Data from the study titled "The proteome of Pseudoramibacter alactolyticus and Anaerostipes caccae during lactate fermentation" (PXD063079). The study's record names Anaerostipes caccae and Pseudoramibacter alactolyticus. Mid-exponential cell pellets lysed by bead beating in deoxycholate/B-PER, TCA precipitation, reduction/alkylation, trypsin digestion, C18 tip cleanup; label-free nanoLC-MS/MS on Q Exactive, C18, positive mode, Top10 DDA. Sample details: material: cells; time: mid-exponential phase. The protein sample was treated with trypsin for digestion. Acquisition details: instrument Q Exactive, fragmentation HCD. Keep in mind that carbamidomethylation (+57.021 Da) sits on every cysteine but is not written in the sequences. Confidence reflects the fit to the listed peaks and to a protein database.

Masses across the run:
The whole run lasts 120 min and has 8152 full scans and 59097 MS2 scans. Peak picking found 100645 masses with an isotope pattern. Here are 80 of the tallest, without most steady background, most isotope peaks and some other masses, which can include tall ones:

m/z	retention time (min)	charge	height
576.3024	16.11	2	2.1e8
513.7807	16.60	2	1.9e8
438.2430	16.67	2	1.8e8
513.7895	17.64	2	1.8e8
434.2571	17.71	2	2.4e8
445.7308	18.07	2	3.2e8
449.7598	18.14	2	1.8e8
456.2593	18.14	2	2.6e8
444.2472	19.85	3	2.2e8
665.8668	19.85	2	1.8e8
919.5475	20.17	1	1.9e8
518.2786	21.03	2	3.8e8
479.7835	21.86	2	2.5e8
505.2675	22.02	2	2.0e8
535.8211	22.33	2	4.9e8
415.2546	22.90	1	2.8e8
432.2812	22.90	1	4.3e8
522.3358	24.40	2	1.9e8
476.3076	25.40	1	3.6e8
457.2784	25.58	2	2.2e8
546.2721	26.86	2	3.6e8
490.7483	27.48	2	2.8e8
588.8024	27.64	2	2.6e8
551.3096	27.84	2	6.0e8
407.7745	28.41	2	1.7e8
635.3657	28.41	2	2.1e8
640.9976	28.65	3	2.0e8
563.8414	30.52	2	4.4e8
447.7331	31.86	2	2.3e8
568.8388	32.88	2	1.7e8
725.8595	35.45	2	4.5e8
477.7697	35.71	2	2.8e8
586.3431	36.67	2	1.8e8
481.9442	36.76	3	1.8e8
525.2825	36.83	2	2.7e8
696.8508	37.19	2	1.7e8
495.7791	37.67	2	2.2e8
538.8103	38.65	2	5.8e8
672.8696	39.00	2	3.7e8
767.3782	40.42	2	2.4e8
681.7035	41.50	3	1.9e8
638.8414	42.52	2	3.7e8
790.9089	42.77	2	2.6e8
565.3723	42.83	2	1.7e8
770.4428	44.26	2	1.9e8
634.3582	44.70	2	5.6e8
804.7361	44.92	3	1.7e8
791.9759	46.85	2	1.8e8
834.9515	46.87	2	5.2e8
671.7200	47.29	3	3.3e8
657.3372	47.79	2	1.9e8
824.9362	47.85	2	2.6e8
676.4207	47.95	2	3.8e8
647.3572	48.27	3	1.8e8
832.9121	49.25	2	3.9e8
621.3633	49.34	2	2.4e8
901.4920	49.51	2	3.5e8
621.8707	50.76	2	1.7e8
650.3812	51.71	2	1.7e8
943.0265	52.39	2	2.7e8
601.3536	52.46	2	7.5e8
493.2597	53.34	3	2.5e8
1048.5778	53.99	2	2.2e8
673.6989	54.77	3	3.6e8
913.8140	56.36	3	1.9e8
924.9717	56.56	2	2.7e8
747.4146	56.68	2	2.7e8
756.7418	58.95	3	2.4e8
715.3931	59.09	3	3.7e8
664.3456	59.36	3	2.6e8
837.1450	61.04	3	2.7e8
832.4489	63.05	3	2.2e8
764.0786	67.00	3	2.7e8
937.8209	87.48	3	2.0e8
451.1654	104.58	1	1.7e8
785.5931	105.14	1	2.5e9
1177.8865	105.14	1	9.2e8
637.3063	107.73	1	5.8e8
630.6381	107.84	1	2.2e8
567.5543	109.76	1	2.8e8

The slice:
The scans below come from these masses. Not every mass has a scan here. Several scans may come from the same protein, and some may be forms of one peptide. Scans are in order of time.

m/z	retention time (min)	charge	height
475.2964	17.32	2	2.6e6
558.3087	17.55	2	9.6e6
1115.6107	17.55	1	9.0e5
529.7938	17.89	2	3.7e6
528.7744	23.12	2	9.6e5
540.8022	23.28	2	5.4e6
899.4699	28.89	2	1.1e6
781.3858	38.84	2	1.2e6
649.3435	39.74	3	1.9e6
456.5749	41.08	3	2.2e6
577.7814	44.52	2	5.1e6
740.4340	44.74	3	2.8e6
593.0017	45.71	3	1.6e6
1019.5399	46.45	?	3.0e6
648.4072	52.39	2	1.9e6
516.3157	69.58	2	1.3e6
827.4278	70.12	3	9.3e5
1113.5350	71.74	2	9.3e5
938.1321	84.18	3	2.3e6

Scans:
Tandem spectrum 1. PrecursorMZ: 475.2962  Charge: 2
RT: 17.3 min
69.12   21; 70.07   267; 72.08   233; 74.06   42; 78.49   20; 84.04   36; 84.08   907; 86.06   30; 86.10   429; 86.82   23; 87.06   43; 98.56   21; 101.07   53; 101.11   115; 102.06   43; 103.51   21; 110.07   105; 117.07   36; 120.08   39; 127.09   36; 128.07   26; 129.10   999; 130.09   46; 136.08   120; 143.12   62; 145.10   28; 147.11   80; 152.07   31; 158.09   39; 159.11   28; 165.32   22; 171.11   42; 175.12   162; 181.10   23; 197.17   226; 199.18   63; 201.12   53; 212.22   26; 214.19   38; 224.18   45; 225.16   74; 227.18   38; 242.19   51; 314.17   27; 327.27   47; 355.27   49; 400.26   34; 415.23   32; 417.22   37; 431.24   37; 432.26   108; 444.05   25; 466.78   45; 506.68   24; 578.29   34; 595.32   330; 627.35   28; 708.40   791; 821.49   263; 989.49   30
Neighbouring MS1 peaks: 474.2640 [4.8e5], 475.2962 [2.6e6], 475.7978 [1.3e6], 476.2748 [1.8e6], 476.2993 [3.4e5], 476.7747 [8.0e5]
Top candidate: KIIYSAVR - 99%
Peak labels:
69.12   21 [unknown]; 70.07   267 [unknown]; 72.08   233 [Imm-V]; 74.06   42 [unknown]; 78.49   20 [unknown]; 84.04   36 [unknown]; 84.08   907 [Imm-K-NH3]; 86.06   30 [unknown]; 86.10   429 [Imm-L/I]; 86.82   23 [unknown]; 87.06   43 [unknown]; 98.56   21 [unknown]; 101.07   53 [unknown]; 101.11   115 [a1]; 102.06   43 [unknown]; 103.51   21 [unknown]; 110.07   105 [unknown]; 117.07   36 [unknown]; 120.08   39 [unknown]; 127.09   36 [unknown]; 128.07   26 [unknown]; 129.10   999 [unknown]; 130.09   46 [unknown]; 136.08   120 [Imm-Y]; 143.12   62 [int(AV-CO)]; 145.10   28 [unknown]; 147.11   80 [unknown]; 152.07   31 [unknown]; 158.09   39 [y1-NH3]; 159.11   28 [unknown]; 165.32   22 [unknown]; 171.11   42 [int(AV)]; 175.12   162 [y1]; 181.10   23 [unknown]; 197.17   226 [unknown]; 199.18   63 [int(II-CO)]; 201.12   53 [unknown]; 212.22   26 [unknown]; 214.19   38 [a2]; 224.18   45 [b2-H2O]; 225.16   74 [b2-NH3]; 227.18   38 [int(II)]; 242.19   51 [b2]; 314.17   27 [unknown]; 327.27   47 [a3]; 355.27   49 [b3]; 400.26   34 [unknown]; 415.23   32 [y4-NH3]; 417.22   37 [unknown]; 431.24   37 [unknown]; 432.26   108 [y4]; 444.05   25 [unknown]; 466.78   45 [p-NH3^2]; 506.68   24 [unknown]; 578.29   34 [y5-NH3]; 595.32   330 [y5]; 627.35   28 [unknown]; 708.40   791 [y6]; 821.49   263 [y7]; 989.49   30 [unknown]

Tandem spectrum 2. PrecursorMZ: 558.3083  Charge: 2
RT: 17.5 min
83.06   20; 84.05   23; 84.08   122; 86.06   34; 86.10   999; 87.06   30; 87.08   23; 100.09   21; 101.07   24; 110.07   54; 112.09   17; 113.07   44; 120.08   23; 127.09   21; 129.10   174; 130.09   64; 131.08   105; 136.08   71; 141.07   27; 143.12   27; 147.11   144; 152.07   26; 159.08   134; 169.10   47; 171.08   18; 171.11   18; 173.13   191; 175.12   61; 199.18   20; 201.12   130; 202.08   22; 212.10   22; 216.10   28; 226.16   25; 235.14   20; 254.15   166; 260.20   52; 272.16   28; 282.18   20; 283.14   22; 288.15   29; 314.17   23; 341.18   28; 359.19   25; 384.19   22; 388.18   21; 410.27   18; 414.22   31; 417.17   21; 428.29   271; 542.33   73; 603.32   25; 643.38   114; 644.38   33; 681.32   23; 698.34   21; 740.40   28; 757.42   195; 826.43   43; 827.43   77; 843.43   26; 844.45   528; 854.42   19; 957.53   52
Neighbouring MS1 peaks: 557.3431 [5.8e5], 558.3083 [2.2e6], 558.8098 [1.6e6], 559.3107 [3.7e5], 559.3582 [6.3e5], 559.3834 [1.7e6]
Top candidate: ASLSNTNPAIK - 99%
Peak labels:
83.06   20 [unknown]; 84.05   23 [unknown]; 84.08   122 [Imm-K-NH3]; 86.06   34 [unknown]; 86.10   999 [Imm-L/I]; 87.06   30 [Imm-N]; 87.08   23 [unknown]; 100.09   21 [unknown]; 101.07   24 [unknown]; 110.07   54 [unknown]; 112.09   17 [unknown]; 113.07   44 [unknown]; 120.08   23 [unknown]; 127.09   21 [unknown]; 129.10   174 [y1-H2O]; 130.09   64 [y1-NH3]; 131.08   105 [a2]; 136.08   71 [unknown]; 141.07   27 [b2-H2O]; 143.12   27 [unknown]; 147.11   144 [y1]; 152.07   26 [unknown]; 159.08   134 [b2]; 169.10   47 [int(PA)]; 171.08   18 [unknown]; 171.11   18 [unknown]; 173.13   191 [int(SL-CO)]; 175.12   61 [unknown]; 199.18   20 [unknown]; 201.12   130 [int(SL)]; 202.08   22 [int(SN)]; 212.10   22 [int(NP)]; 216.10   28 [int(NT)]; 226.16   25 [unknown]; 235.14   20 [unknown]; 254.15   166 [b3-H2O]; 260.20   52 [y2]; 272.16   28 [b3]; 282.18   20 [int(PAI)]; 283.14   22 [int(NPA)]; 288.15   29 [int(SLS)]; 314.17   23 [unknown]; 341.18   28 [b4-H2O]; 359.19   25 [b4]; 384.19   22 [int(TNPA)]; 388.18   21 [unknown]; 410.27   18 [unknown]; 414.22   31 [y8-NH3^2]; 417.17   21 [int(SNTN)]; 428.29   271 [y4]; 542.33   73 [y5]; 603.32   25 [unknown]; 643.38   114 [y6]; 644.38   33 [unknown]; 681.32   23 [unknown]; 698.34   21 [unknown]; 740.40   28 [y7-NH3]; 757.42   195 [y7]; 826.43   43 [unknown]; 827.43   77 [y8-NH3]; 843.43   26 [unknown]; 844.45   528 [y8]; 854.42   19 [unknown]; 957.53   52 [unknown]

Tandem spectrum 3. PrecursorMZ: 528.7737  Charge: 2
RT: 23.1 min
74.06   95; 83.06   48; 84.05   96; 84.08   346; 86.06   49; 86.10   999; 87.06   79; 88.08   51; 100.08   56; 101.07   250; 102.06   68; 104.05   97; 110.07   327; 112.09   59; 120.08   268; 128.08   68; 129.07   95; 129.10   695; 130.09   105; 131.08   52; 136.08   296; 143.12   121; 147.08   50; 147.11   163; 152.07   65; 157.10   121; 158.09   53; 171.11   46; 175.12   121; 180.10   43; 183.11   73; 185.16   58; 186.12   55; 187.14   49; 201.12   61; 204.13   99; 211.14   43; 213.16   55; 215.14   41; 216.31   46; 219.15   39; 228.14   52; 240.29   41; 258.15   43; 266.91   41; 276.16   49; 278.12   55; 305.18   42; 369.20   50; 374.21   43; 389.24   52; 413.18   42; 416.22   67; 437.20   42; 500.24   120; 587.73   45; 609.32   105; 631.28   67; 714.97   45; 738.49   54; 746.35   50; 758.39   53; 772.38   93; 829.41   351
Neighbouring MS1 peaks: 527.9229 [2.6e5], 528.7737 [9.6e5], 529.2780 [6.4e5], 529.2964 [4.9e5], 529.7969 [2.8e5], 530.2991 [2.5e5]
Top candidate: GAVGYGYLEK - 99%
Peak labels:
74.06   95 [unknown]; 83.06   48 [unknown]; 84.05   96 [Imm-E-H2O]; 84.08   346 [Imm-K-NH3]; 86.06   49 [unknown]; 86.10   999 [Imm-L/I]; 87.06   79 [unknown]; 88.08   51 [unknown]; 100.08   56 [unknown]; 101.07   250 [a2]; 102.06   68 [Imm-E]; 104.05   97 [unknown]; 110.07   327 [unknown]; 112.09   59 [unknown]; 120.08   268 [unknown]; 128.08   68 [unknown]; 129.07   95 [b2]; 129.10   695 [y1-H2O]; 130.09   105 [y1-NH3]; 131.08   52 [unknown]; 136.08   296 [Imm-Y]; 143.12   121 [unknown]; 147.08   50 [unknown]; 147.11   163 [y1]; 152.07   65 [unknown]; 157.10   121 [unknown]; 158.09   53 [unknown]; 171.11   46 [unknown]; 175.12   121 [unknown]; 180.10   43 [unknown]; 183.11   73 [unknown]; 185.16   58 [unknown]; 186.12   55 [unknown]; 187.14   49 [unknown]; 201.12   61 [unknown]; 204.13   99 [unknown]; 211.14   43 [unknown]; 213.16   55 [unknown]; 215.14   41 [unknown]; 216.31   46 [unknown]; 219.15   39 [unknown]; 228.14   52 [b3]; 240.29   41 [unknown]; 258.15   43 [y2-H2O]; 266.91   41 [unknown]; 276.16   49 [y2]; 278.12   55 [unknown]; 305.18   42 [unknown]; 369.20   50 [unknown]; 374.21   43 [unknown]; 389.24   52 [y3]; 413.18   42 [unknown]; 416.22   67 [unknown]; 437.20   42 [unknown]; 500.24   120 [unknown]; 587.73   45 [unknown]; 609.32   105 [y5]; 631.28   67 [unknown]; 714.97   45 [unknown]; 738.49   54 [unknown]; 746.35   50 [unknown]; 758.39   53 [unknown]; 772.38   93 [y6]; 829.41   351 [y7]

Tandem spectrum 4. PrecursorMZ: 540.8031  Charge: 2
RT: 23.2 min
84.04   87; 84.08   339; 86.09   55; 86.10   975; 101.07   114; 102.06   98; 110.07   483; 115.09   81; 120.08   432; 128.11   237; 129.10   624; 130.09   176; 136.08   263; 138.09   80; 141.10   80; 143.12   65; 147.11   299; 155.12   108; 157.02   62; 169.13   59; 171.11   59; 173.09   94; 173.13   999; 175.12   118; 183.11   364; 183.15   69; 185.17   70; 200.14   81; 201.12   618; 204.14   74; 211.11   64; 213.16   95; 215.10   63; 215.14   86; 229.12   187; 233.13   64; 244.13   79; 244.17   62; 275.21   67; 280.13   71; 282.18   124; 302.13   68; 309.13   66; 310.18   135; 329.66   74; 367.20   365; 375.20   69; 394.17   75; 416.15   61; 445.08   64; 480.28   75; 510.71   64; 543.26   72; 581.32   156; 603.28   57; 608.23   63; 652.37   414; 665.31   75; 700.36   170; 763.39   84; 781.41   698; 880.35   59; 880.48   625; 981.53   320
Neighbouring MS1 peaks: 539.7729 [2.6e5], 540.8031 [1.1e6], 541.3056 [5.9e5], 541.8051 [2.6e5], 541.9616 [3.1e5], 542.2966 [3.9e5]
Top candidate: VTVEATIGYK - 99%
Peak labels:
84.04   87 [Imm-E-H2O]; 84.08   339 [Imm-K-NH3]; 86.09   55 [unknown]; 86.10   975 [Imm-L/I]; 101.07   114 [unknown]; 102.06   98 [Imm-E]; 110.07   483 [unknown]; 115.09   81 [unknown]; 120.08   432 [unknown]; 128.11   237 [unknown]; 129.10   624 [y1-H2O]; 130.09   176 [y1-NH3]; 136.08   263 [Imm-Y]; 138.09   80 [unknown]; 141.10   80 [unknown]; 143.12   65 [int(IG-CO)]; 147.11   299 [y1]; 155.12   108 [unknown]; 157.02   62 [unknown]; 169.13   59 [unknown]; 171.11   59 [int(IG)]; 173.09   94 [int(AT)]; 173.13   999 [a2]; 175.12   118 [unknown]; 183.11   364 [b2-H2O]; 183.15   69 [unknown]; 185.17   70 [unknown]; 200.14   81 [unknown]; 201.12   618 [b2]; 204.14   74 [unknown]; 211.11   64 [int(VE-H2O)]; 213.16   95 [unknown]; 215.10   63 [unknown]; 215.14   86 [int(TI)]; 229.12   187 [int(VE)]; 233.13   64 [unknown]; 244.13   79 [unknown]; 244.17   62 [unknown]; 275.21   67 [unknown]; 280.13   71 [unknown]; 282.18   124 [b3-H2O]; 302.13   68 [int(EAT)]; 309.13   66 [unknown]; 310.18   135 [y2]; 329.66   74 [unknown]; 367.20   365 [y3]; 375.20   69 [unknown]; 394.17   75 [unknown]; 416.15   61 [unknown]; 445.08   64 [unknown]; 480.28   75 [y4]; 510.71   64 [unknown]; 543.26   72 [unknown]; 581.32   156 [y5]; 603.28   57 [unknown]; 608.23   63 [unknown]; 652.37   414 [y6]; 665.31   75 [unknown]; 700.36   170 [unknown]; 763.39   84 [y7-H2O]; 781.41   698 [y7]; 880.35   59 [unknown]; 880.48   625 [y8]; 981.53   320 [y9]

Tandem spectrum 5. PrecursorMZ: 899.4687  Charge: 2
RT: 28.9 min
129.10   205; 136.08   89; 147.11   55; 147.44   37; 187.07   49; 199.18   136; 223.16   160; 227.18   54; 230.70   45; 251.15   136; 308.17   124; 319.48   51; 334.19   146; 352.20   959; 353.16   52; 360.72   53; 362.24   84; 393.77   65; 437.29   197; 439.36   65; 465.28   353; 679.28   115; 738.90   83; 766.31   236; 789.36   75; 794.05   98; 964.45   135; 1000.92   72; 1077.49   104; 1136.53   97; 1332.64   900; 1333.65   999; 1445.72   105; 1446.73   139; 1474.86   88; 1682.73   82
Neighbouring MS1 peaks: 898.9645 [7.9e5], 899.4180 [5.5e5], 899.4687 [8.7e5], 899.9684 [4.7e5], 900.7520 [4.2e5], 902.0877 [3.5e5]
Top candidate: LTHLPTGIVVSCQDEK picked at isotope +1 - 90%
Peak labels:
129.10   205 [y1-H2O]; 136.08   89 [unknown]; 147.11   55 [y1]; 147.44   37 [unknown]; 187.07   49 [unknown]; 199.18   136 [unknown]; 223.16   160 [int(HL-CO)]; 227.18   54 [unknown]; 230.70   45 [unknown]; 251.15   136 [int(HL)]; 308.17   124 [unknown]; 319.48   51 [unknown]; 334.19   146 [b3-H2O]; 352.20   959 [b3]; 353.16   52 [unknown]; 360.72   53 [unknown]; 362.24   84 [unknown]; 393.77   65 [unknown]; 437.29   197 [a4]; 439.36   65 [unknown]; 465.28   353 [b4]; 679.28   115 [y5]; 738.90   83 [unknown]; 766.31   236 [y6]; 789.36   75 [unknown]; 794.05   98 [unknown]; 964.45   135 [y8]; 1000.92   72 [unknown]; 1077.49   104 [unknown]; 1136.53   97 [unknown]; 1332.64   900 [y12]; 1333.65   999 [y12 isotope]; 1445.72   105 [y13]; 1446.73   139 [y13 isotope]; 1474.86   88 [unknown]; 1682.73   82 [unknown]

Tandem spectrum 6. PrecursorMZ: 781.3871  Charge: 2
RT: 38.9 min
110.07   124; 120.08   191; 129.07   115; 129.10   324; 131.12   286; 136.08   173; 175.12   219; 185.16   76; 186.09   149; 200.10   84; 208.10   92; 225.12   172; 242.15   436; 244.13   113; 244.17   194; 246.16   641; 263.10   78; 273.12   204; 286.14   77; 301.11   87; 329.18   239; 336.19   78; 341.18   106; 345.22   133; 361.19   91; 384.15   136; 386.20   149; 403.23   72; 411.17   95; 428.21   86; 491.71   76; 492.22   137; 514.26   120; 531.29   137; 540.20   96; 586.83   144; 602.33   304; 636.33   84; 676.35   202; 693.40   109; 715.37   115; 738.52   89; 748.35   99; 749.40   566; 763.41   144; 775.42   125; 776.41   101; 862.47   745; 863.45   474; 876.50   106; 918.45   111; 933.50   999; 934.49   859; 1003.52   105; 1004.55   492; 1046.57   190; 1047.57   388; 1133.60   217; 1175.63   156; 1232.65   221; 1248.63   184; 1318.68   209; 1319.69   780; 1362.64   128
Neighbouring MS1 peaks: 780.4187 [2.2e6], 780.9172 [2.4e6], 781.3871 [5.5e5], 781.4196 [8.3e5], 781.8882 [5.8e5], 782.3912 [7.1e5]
Top candidate: AGAGGDEAALFAADVAR - 99%
Peak labels:
110.07   124 [unknown]; 120.08   191 [Imm-F]; 129.07   115 [b2]; 129.10   324 [unknown]; 131.12   286 [unknown]; 136.08   173 [unknown]; 175.12   219 [y1]; 185.16   76 [unknown]; 186.09   149 [int(GAG)]; 200.10   84 [b3]; 208.10   92 [unknown]; 225.12   172 [unknown]; 242.15   436 [unknown]; 244.13   113 [unknown]; 244.17   194 [unknown]; 246.16   641 [y2]; 263.10   78 [unknown]; 273.12   204 [unknown]; 286.14   77 [int(ADV)]; 301.11   87 [int(AGGD)]; 329.18   239 [unknown]; 336.19   78 [unknown]; 341.18   106 [unknown]; 345.22   133 [y3]; 361.19   91 [unknown]; 384.15   136 [unknown]; 386.20   149 [unknown]; 403.23   72 [unknown]; 411.17   95 [b6-H2O]; 428.21   86 [unknown]; 491.71   76 [unknown]; 492.22   137 [unknown]; 514.26   120 [y5-NH3]; 531.29   137 [y5]; 540.20   96 [b7-H2O]; 586.83   144 [unknown]; 602.33   304 [y6]; 636.33   84 [unknown]; 676.35   202 [unknown]; 693.40   109 [unknown]; 715.37   115 [unknown]; 738.52   89 [unknown]; 748.35   99 [unknown]; 749.40   566 [y7]; 763.41   144 [unknown]; 775.42   125 [unknown]; 776.41   101 [unknown]; 862.47   745 [y8]; 863.45   474 [unknown]; 876.50   106 [unknown]; 918.45   111 [unknown]; 933.50   999 [y9]; 934.49   859 [unknown]; 1003.52   105 [unknown]; 1004.55   492 [y10]; 1046.57   190 [unknown]; 1047.57   388 [unknown]; 1133.60   217 [y11]; 1175.63   156 [unknown]; 1232.65   221 [unknown]; 1248.63   184 [y12]; 1318.68   209 [unknown]; 1319.69   780 [unknown]; 1362.64   128 [unknown]
Probably co-isolated: LQSGQIASVALMDAR, 2+, precursor 780.42. Ions: b2 (242.15); b3 (329.18); b4 (386.20); y4 (492.22); y6 (676.35); y10 (1046.57); y13 (1318.68)

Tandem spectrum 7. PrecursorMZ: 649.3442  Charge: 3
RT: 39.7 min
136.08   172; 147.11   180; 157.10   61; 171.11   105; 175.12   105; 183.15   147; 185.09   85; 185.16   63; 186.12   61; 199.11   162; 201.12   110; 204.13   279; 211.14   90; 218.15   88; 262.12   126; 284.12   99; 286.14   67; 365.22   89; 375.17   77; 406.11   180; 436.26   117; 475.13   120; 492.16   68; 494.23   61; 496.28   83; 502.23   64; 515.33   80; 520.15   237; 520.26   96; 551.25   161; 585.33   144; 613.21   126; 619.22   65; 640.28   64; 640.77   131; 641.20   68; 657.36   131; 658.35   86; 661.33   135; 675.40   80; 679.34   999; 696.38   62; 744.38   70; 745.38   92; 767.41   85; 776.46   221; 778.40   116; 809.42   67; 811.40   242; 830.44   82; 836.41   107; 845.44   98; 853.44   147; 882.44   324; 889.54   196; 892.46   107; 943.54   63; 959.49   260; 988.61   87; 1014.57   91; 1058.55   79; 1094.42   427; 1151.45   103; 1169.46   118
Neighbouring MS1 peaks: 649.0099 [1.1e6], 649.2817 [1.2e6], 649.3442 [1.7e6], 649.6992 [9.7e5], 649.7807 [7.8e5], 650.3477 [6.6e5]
Top candidate: TPSPIKDNPLAYPDAFAK picked at isotope +1 - 99%
Peak labels:
136.08   172 [Imm-Y]; 147.11   180 [y1]; 157.10   61 [unknown]; 171.11   105 [a2]; 175.12   105 [unknown]; 183.15   147 [unknown]; 185.09   85 [unknown]; 185.16   63 [unknown]; 186.12   61 [unknown]; 199.11   162 [b2]; 201.12   110 [y2-NH3]; 204.13   279 [unknown]; 211.14   90 [unknown]; 218.15   88 [y2]; 262.12   126 [unknown]; 284.12   99 [int(PDA)]; 286.14   67 [b3]; 365.22   89 [y3]; 375.17   77 [unknown]; 406.11   180 [unknown]; 436.26   117 [y4]; 475.13   120 [unknown]; 492.16   68 [unknown]; 494.23   61 [unknown]; 496.28   83 [b5]; 502.23   64 [int(PDAFA)]; 515.33   80 [unknown]; 520.15   237 [unknown]; 520.26   96 [unknown]; 551.25   161 [unknown]; 585.33   144 [unknown]; 613.21   126 [unknown]; 619.22   65 [unknown]; 640.28   64 [unknown]; 640.77   131 [unknown]; 641.20   68 [unknown]; 657.36   131 [unknown]; 658.35   86 [unknown]; 661.33   135 [y12^2]; 675.40   80 [unknown]; 679.34   999 [unknown]; 696.38   62 [unknown]; 744.38   70 [unknown]; 745.38   92 [unknown]; 767.41   85 [unknown]; 776.46   221 [unknown]; 778.40   116 [unknown]; 809.42   67 [unknown]; 811.40   242 [y7]; 830.44   82 [y15^2]; 836.41   107 [b8-NH3]; 845.44   98 [unknown]; 853.44   147 [b8]; 882.44   324 [y8]; 889.54   196 [unknown]; 892.46   107 [unknown]; 943.54   63 [unknown]; 959.49   260 [unknown]; 988.61   87 [unknown]; 1014.57   91 [unknown]; 1058.55   79 [unknown]; 1094.42   427 [unknown]; 1151.45   103 [unknown]; 1169.46   118 [unknown]

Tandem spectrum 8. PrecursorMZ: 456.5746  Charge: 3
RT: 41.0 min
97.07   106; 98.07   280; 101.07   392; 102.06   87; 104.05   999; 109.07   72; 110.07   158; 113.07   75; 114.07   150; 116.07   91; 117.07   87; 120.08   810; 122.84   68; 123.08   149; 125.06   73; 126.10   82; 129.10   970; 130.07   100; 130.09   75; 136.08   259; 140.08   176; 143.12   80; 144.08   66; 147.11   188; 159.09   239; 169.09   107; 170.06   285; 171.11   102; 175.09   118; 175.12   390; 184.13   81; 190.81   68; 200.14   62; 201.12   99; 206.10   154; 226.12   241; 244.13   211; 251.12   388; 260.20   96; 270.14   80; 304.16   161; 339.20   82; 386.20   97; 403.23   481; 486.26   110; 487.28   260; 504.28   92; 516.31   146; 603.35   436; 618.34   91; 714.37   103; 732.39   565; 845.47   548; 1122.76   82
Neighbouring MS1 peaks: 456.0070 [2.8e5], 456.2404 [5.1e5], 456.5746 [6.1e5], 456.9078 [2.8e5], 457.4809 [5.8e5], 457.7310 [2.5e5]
Top candidate: MFDKLESLVER picked at isotope +1 - 99%
Peak labels:
97.07   106 [unknown]; 98.07   280 [unknown]; 101.07   392 [unknown]; 102.06   87 [Imm-E]; 104.05   999 [Imm-M]; 109.07   72 [unknown]; 110.07   158 [unknown]; 113.07   75 [unknown]; 114.07   150 [unknown]; 116.07   91 [unknown]; 117.07   87 [unknown]; 120.08   810 [Imm-F]; 122.84   68 [unknown]; 123.08   149 [unknown]; 125.06   73 [unknown]; 126.10   82 [unknown]; 129.10   970 [unknown]; 130.07   100 [unknown]; 130.09   75 [unknown]; 136.08   259 [unknown]; 140.08   176 [unknown]; 143.12   80 [unknown]; 144.08   66 [unknown]; 147.11   188 [unknown]; 159.09   239 [unknown]; 169.09   107 [unknown]; 170.06   285 [unknown]; 171.11   102 [unknown]; 175.09   118 [unknown]; 175.12   390 [y1]; 184.13   81 [unknown]; 190.81   68 [unknown]; 200.14   62 [unknown]; 201.12   99 [int(SL)]; 206.10   154 [unknown]; 226.12   241 [unknown]; 244.13   211 [int(DK)]; 251.12   388 [a2]; 260.20   96 [unknown]; 270.14   80 [unknown]; 304.16   161 [y2]; 339.20   82 [unknown]; 386.20   97 [y3-NH3]; 403.23   481 [y3]; 486.26   110 [unknown]; 487.28   260 [y8^2]; 504.28   92 [int(FDKL)]; 516.31   146 [y4]; 603.35   436 [y5]; 618.34   91 [y10^2]; 714.37   103 [y6-H2O]; 732.39   565 [y6]; 845.47   548 [y7]; 1122.76   82 [unknown]

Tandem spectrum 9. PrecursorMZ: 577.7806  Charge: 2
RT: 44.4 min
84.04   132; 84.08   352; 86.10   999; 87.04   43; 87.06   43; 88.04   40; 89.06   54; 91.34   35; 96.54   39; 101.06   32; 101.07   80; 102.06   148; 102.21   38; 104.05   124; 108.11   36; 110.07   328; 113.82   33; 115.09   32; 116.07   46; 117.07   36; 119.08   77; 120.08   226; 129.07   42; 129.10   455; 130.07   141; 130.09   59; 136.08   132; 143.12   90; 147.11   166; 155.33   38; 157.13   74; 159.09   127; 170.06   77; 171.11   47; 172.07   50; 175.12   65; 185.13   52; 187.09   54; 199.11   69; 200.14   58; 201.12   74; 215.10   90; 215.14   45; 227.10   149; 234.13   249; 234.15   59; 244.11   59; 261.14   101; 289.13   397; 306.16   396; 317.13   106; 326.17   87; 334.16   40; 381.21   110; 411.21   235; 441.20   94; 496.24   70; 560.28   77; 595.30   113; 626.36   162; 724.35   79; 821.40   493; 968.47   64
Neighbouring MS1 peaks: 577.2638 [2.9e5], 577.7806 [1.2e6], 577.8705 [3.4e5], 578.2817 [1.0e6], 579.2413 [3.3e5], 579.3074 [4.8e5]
Top candidate: WFPEVDFSK - 99%
Peak labels:
84.04   132 [Imm-E-H2O]; 84.08   352 [Imm-K-NH3]; 86.10   999 [unknown]; 87.04   43 [unknown]; 87.06   43 [unknown]; 88.04   40 [Imm-D]; 89.06   54 [unknown]; 91.34   35 [unknown]; 96.54   39 [unknown]; 101.06   32 [unknown]; 101.07   80 [unknown]; 102.06   148 [Imm-E]; 102.21   38 [unknown]; 104.05   124 [unknown]; 108.11   36 [unknown]; 110.07   328 [unknown]; 113.82   33 [unknown]; 115.09   32 [unknown]; 116.07   46 [unknown]; 117.07   36 [unknown]; 119.08   77 [unknown]; 120.08   226 [Imm-F]; 129.07   42 [unknown]; 129.10   455 [y1-H2O]; 130.07   141 [unknown]; 130.09   59 [y1-NH3]; 136.08   132 [unknown]; 143.12   90 [unknown]; 147.11   166 [y1]; 155.33   38 [unknown]; 157.13   74 [unknown]; 159.09   127 [Imm-W]; 170.06   77 [unknown]; 171.11   47 [unknown]; 172.07   50 [unknown]; 175.12   65 [unknown]; 185.13   52 [unknown]; 187.09   54 [unknown]; 199.11   69 [unknown]; 200.14   58 [unknown]; 201.12   74 [unknown]; 215.10   90 [unknown]; 215.14   45 [unknown]; 227.10   149 [unknown]; 234.13   249 [unknown]; 234.15   59 [y2]; 244.11   59 [unknown]; 261.14   101 [unknown]; 289.13   397 [unknown]; 306.16   396 [a2]; 317.13   106 [unknown]; 326.17   87 [int(PEV)]; 334.16   40 [b2]; 381.21   110 [y3]; 411.21   235 [y7^2]; 441.20   94 [int(PEVD)]; 496.24   70 [y4]; 560.28   77 [unknown]; 595.30   113 [y5]; 626.36   162 [unknown]; 724.35   79 [y6]; 821.40   493 [y7]; 968.47   64 [y8]

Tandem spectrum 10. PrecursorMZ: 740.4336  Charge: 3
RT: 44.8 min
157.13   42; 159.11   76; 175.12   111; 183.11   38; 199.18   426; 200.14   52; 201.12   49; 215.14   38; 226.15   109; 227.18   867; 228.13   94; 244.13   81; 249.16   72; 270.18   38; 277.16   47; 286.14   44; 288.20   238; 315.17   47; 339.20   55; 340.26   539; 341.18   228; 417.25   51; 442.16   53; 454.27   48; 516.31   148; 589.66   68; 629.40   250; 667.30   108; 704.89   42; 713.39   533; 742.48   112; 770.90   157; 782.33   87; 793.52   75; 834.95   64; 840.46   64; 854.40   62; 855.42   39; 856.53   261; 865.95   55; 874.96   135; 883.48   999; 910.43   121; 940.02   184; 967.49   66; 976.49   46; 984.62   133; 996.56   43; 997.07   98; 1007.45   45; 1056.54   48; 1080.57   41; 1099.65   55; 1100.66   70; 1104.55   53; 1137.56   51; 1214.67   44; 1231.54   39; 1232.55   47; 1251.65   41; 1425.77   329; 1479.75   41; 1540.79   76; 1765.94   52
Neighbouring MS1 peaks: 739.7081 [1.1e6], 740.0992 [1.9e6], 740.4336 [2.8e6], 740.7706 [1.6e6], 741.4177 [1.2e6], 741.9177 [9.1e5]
Top candidate: ILLIPKDPNDDKNIIVEIR picked at isotope +1 - 99%
Peak labels:
157.13   42 [unknown]; 159.11   76 [unknown]; 175.12   111 [y1]; 183.11   38 [unknown]; 199.18   426 [a2]; 200.14   52 [int(NI-CO)]; 201.12   49 [unknown]; 215.14   38 [unknown]; 226.15   109 [int(PK)]; 227.18   867 [b2]; 228.13   94 [int(NI)]; 244.13   81 [int(KD)]; 249.16   72 [unknown]; 270.18   38 [unknown]; 277.16   47 [unknown]; 286.14   44 [unknown]; 288.20   238 [y2]; 315.17   47 [unknown]; 339.20   55 [unknown]; 340.26   539 [b3]; 341.18   228 [int(PKD)]; 417.25   51 [y3]; 442.16   53 [int(DPND)]; 454.27   48 [int(IPKD)]; 516.31   148 [y4]; 589.66   68 [unknown]; 629.40   250 [y5]; 667.30   108 [int(PKDPND)]; 704.89   42 [unknown]; 713.39   533 [y12^2]; 742.48   112 [y6]; 770.90   157 [y13^2]; 782.33   87 [unknown]; 793.52   75 [b7]; 834.95   64 [y14^2]; 840.46   64 [unknown]; 854.40   62 [unknown]; 855.42   39 [unknown]; 856.53   261 [y7]; 865.95   55 [unknown]; 874.96   135 [y15-NH3^2]; 883.48   999 [y15^2]; 910.43   121 [unknown]; 940.02   184 [y16^2]; 967.49   66 [unknown]; 976.49   46 [unknown]; 984.62   133 [y8]; 996.56   43 [y17^2]; 997.07   98 [y17^2 isotope]; 1007.45   45 [unknown]; 1056.54   48 [unknown]; 1080.57   41 [unknown]; 1099.65   55 [y9]; 1100.66   70 [y9 isotope]; 1104.55   53 [unknown]; 1137.56   51 [unknown]; 1214.67   44 [y10]; 1231.54   39 [unknown]; 1232.55   47 [unknown]; 1251.65   41 [unknown]; 1425.77   329 [y12]; 1479.75   41 [unknown]; 1540.79   76 [y13]; 1765.94   52 [y15]

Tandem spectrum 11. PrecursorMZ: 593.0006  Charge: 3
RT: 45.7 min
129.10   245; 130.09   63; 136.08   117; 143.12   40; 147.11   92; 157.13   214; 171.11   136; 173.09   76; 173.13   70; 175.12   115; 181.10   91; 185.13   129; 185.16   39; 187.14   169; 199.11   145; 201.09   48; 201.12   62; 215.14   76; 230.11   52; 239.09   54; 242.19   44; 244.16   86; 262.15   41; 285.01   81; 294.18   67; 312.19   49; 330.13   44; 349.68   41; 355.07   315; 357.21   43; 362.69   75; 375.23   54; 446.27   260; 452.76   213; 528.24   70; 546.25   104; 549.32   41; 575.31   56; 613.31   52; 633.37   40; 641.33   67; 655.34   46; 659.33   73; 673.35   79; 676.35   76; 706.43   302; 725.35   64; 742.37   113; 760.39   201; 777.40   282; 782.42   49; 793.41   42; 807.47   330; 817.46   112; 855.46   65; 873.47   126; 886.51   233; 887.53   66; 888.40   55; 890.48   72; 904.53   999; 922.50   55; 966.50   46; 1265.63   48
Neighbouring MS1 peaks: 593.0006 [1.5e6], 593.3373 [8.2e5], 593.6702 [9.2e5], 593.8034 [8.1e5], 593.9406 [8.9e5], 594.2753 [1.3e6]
Top candidate: TLKDNTSIPTIFALSR - 99%
Peak labels:
129.10   245 [unknown]; 130.09   63 [unknown]; 136.08   117 [unknown]; 143.12   40 [unknown]; 147.11   92 [unknown]; 157.13   214 [int(AL-CO)]; 171.11   136 [int(PT-CO)]; 173.09   76 [unknown]; 173.13   70 [int(SI-CO)]; 175.12   115 [y1]; 181.10   91 [int(PT-H2O)]; 185.13   129 [int(AL)]; 185.16   39 [unknown]; 187.14   169 [a2]; 199.11   145 [int(PT)]; 201.09   48 [unknown]; 201.12   62 [int(SI)]; 215.14   76 [b2]; 230.11   52 [unknown]; 239.09   54 [unknown]; 242.19   44 [int(LK)]; 244.16   86 [unknown]; 262.15   41 [y2]; 285.01   81 [unknown]; 294.18   67 [int(IPT-H2O)]; 312.19   49 [int(IPT)]; 330.13   44 [unknown]; 349.68   41 [unknown]; 355.07   315 [unknown]; 357.21   43 [int(LKD)]; 362.69   75 [unknown]; 375.23   54 [y3]; 446.27   260 [y4]; 452.76   213 [y8^2]; 528.24   70 [unknown]; 546.25   104 [unknown]; 549.32   41 [unknown]; 575.31   56 [unknown]; 613.31   52 [unknown]; 633.37   40 [unknown]; 641.33   67 [unknown]; 655.34   46 [b6-H2O]; 659.33   73 [unknown]; 673.35   79 [b6]; 676.35   76 [unknown]; 706.43   302 [y6]; 725.35   64 [unknown]; 742.37   113 [b7-H2O]; 760.39   201 [b7]; 777.40   282 [unknown]; 782.42   49 [unknown]; 793.41   42 [unknown]; 807.47   330 [y7]; 817.46   112 [unknown]; 855.46   65 [b8-H2O]; 873.47   126 [b8]; 886.51   233 [y8-H2O]; 887.53   66 [unknown]; 888.40   55 [unknown]; 890.48   72 [unknown]; 904.53   999 [y8]; 922.50   55 [unknown]; 966.50   46 [unknown]; 1265.63   48 [unknown]

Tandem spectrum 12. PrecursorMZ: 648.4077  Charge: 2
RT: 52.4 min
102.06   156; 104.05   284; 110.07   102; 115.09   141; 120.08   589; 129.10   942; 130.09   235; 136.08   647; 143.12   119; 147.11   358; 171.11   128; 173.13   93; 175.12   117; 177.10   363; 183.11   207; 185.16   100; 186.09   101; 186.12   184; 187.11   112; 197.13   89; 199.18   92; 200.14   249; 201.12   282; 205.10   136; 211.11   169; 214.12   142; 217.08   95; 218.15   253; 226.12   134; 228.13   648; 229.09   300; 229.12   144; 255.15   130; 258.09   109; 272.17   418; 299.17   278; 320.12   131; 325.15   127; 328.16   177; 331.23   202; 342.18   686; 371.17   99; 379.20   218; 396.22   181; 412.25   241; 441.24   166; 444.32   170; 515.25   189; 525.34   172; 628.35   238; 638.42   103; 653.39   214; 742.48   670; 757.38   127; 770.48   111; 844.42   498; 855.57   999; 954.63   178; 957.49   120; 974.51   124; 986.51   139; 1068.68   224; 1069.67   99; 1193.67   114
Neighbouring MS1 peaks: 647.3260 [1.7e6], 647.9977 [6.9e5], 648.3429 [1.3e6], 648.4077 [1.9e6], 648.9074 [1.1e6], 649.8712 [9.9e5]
Top candidate: INNVLGQILLAK - 99%
Peak labels:
102.06   156 [unknown]; 104.05   284 [unknown]; 110.07   102 [unknown]; 115.09   141 [unknown]; 120.08   589 [unknown]; 129.10   942 [y1-H2O]; 130.09   235 [y1-NH3]; 136.08   647 [unknown]; 143.12   119 [unknown]; 147.11   358 [y1]; 171.11   128 [unknown]; 173.13   93 [unknown]; 175.12   117 [unknown]; 177.10   363 [unknown]; 183.11   207 [unknown]; 185.16   100 [unknown]; 186.09   101 [unknown]; 186.12   184 [unknown]; 187.11   112 [unknown]; 197.13   89 [unknown]; 199.18   92 [unknown]; 200.14   249 [a2]; 201.12   282 [y2-NH3]; 205.10   136 [unknown]; 211.11   169 [b2-NH3]; 214.12   142 [unknown]; 217.08   95 [unknown]; 218.15   253 [y2]; 226.12   134 [unknown]; 228.13   648 [b2]; 229.09   300 [unknown]; 229.12   144 [unknown]; 255.15   130 [unknown]; 258.09   109 [unknown]; 272.17   418 [unknown]; 299.17   278 [int(LGQ)]; 320.12   131 [unknown]; 325.15   127 [b3-NH3]; 328.16   177 [int(NNV)]; 331.23   202 [y3]; 342.18   686 [b3]; 371.17   99 [unknown]; 379.20   218 [unknown]; 396.22   181 [unknown]; 412.25   241 [int(LGQI)]; 441.24   166 [b4]; 444.32   170 [y4]; 515.25   189 [unknown]; 525.34   172 [unknown]; 628.35   238 [unknown]; 638.42   103 [unknown]; 653.39   214 [unknown]; 742.48   670 [y7]; 757.38   127 [unknown]; 770.48   111 [unknown]; 844.42   498 [unknown]; 855.57   999 [y8]; 954.63   178 [unknown]; 957.49   120 [unknown]; 974.51   124 [unknown]; 986.51   139 [unknown]; 1068.68   224 [y10]; 1069.67   99 [unknown]; 1193.67   114 [unknown]

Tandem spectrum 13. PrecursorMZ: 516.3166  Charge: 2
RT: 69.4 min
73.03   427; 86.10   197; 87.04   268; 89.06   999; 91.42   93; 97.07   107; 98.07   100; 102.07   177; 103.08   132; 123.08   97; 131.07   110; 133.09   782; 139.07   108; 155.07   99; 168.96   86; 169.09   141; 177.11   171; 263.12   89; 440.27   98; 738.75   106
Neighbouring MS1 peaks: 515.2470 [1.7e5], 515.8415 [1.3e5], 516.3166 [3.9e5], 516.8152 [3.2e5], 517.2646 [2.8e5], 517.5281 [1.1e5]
Top candidate: unassigned

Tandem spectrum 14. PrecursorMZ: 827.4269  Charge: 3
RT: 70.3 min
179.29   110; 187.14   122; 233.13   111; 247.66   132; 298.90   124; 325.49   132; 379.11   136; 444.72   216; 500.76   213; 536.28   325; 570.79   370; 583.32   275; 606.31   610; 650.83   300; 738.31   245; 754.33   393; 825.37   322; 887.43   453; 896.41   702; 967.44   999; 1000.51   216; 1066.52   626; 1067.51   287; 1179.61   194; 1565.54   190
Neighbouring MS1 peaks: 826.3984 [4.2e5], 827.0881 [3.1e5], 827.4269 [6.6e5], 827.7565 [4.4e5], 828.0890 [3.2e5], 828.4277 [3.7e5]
Top candidate: ALAM(+15.99)GADAVAIASAALVAAACQQYR picked at isotope +1 - 90%
Peak labels:
179.29   110 [unknown]; 187.14   122 [unknown]; 233.13   111 [unknown]; 247.66   132 [unknown]; 298.90   124 [unknown]; 325.49   132 [unknown]; 379.11   136 [unknown]; 444.72   216 [unknown]; 500.76   213 [unknown]; 536.28   325 [unknown]; 570.79   370 [unknown]; 583.32   275 [unknown]; 606.31   610 [unknown]; 650.83   300 [unknown]; 738.31   245 [unknown]; 754.33   393 [y5]; 825.37   322 [y6]; 887.43   453 [b10]; 896.41   702 [y7]; 967.44   999 [y8]; 1000.51   216 [b11]; 1066.52   626 [y9]; 1067.51   287 [unknown]; 1179.61   194 [y10]; 1565.54   190 [unknown]

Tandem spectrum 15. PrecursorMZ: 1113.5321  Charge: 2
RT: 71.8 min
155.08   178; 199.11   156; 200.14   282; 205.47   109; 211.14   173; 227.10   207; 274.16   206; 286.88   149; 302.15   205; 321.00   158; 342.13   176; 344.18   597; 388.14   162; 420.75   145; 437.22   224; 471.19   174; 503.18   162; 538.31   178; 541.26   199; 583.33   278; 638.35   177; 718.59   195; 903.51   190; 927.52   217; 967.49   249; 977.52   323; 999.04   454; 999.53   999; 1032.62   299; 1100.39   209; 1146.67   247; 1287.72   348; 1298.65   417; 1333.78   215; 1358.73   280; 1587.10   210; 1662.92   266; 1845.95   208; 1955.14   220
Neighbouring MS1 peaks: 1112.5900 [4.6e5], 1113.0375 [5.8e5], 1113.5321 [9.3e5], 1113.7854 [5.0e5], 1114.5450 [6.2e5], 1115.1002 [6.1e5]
Top candidate: not identified

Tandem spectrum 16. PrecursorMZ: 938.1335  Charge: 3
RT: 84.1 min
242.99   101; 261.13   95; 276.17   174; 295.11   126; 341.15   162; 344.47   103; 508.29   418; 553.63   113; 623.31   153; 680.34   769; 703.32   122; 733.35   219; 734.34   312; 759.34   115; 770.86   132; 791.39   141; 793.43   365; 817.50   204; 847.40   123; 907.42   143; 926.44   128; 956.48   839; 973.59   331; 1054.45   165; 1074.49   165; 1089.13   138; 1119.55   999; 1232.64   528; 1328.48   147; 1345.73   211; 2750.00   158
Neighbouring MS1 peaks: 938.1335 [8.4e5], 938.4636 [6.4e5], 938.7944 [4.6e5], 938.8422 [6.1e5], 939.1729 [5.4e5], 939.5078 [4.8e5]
Top candidate: FKENVDPQDVFM(+15.99)LLYYLGDGYLR picked at isotope +1 - 65%; else FKENVDPQ(+0.98)DVFM(+15.99)LLYYLGDGYLR - 10%; else FKENVDP(+15.99)QDVFMLLYYLGDGYLR picked at isotope +1 - 5%; else FKEN(+0.98)VDPQDVFM(+15.99)LLYYLGDGYLR - 5%
Peak labels for the leading candidate:
242.99   101 [unknown]; 261.13   95 [int(M(+15.99)L)]; 276.17   174 [b2]; 295.11   126 [int(FM(+15.99))]; 341.15   162 [int(DPQ)]; 344.47   103 [unknown]; 508.29   418 [y4]; 553.63   113 [unknown]; 623.31   153 [unknown]; 680.34   769 [y6]; 703.32   122 [unknown]; 733.35   219 [b6]; 734.34   312 [unknown]; 759.34   115 [unknown]; 770.86   132 [unknown]; 791.39   141 [unknown]; 793.43   365 [y7]; 817.50   204 [unknown]; 847.40   123 [unknown]; 907.42   143 [unknown]; 926.44   128 [unknown]; 956.48   839 [y8]; 973.59   331 [unknown]; 1054.45   165 [unknown]; 1074.49   165 [unknown]; 1089.13   138 [unknown]; 1119.55   999 [y9]; 1232.64   528 [y10]; 1328.48   147 [unknown]; 1345.73   211 [y11]; 2750.00   158 [unknown]

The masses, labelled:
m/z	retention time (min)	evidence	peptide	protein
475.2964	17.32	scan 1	KIIYSAVR	Transcriptional regulator, TetR family (B0MJE2)
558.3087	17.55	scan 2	ASLSNTNPAIK	Repeat protein (B0MDQ0)
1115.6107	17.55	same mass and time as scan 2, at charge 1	ASLSNTNPAIK	Repeat protein (B0MDQ0)
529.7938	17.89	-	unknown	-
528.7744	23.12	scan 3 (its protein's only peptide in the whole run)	GAVGYGYLEK	cmr6 (rests on one peptide)
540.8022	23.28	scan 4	VTVEATIGYK	Repeat protein (B0MDQ0)
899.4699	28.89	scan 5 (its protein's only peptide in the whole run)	LTHLPTGIVVSCQDEK picked at isotope +1	prfA (rests on one peptide)
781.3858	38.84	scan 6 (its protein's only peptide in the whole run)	AGAGGDEAALFAADVAR	prfA (rests on one peptide)
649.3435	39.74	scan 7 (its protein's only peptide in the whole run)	TPSPIKDNPLAYPDAFAK picked at isotope +1	Rubredoxin (B0MGM4) (rests on one peptide)
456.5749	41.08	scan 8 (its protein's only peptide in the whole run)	MFDKLESLVER picked at isotope +1	prfA (rests on one peptide)
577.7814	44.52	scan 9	WFPEVDFSK	Transcriptional regulator, TetR family (B0MJE2)
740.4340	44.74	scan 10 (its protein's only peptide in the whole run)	ILLIPKDPNDDKNIIVEIR picked at isotope +1	prfA (rests on one peptide)
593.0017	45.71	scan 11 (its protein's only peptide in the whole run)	TLKDNTSIPTIFALSR	Rubredoxin (B0MGM4) (rests on one peptide)
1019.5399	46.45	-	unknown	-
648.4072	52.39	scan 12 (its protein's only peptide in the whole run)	INNVLGQILLAK	trpB (rests on one peptide)
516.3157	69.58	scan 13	unknown	-
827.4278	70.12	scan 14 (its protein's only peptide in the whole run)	ALAM(+15.99)GADAVAIASAALVAAACQQYR picked at isotope +1	Rubredoxin (B0MGM4) (rests on one peptide)
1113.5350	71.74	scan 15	unknown	-
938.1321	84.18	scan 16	FKENVDPQDVFM(+15.99)LLYYLGDGYLR picked at isotope +1 (modification uncertain)	Transcriptional regulator, TetR family (B0MJE2)

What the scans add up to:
- Scans 1, 9 and 16: 3 peptides of Transcriptional regulator, TetR family (ANACAC_03754, B0MJE2, Anaerostipes caccae). These scans cover residues 26-33 and 151-182 of its 216 residues.
- Scans 2 and 4: 2 peptides of Repeat protein (ANACAC_01693, B0MDQ0, Anaerostipes caccae). These scans cover residues 72-92 of its 542 residues.
- Scans 5, 6, 8 and 10: 4 peptides of Peptide chain release factor 1 (prfA, B0M9E9, Anaerostipes caccae). These scans cover residues 1-11, 97-132 and 244-259 of its 357 residues.
- Scans 7, 11 and 14: 3 peptides of Rubredoxin (ANACAC_02742, B0MGM4, Anaerostipes caccae). These scans cover residues 49-66, 318-333 and 362-386 of its 464 residues.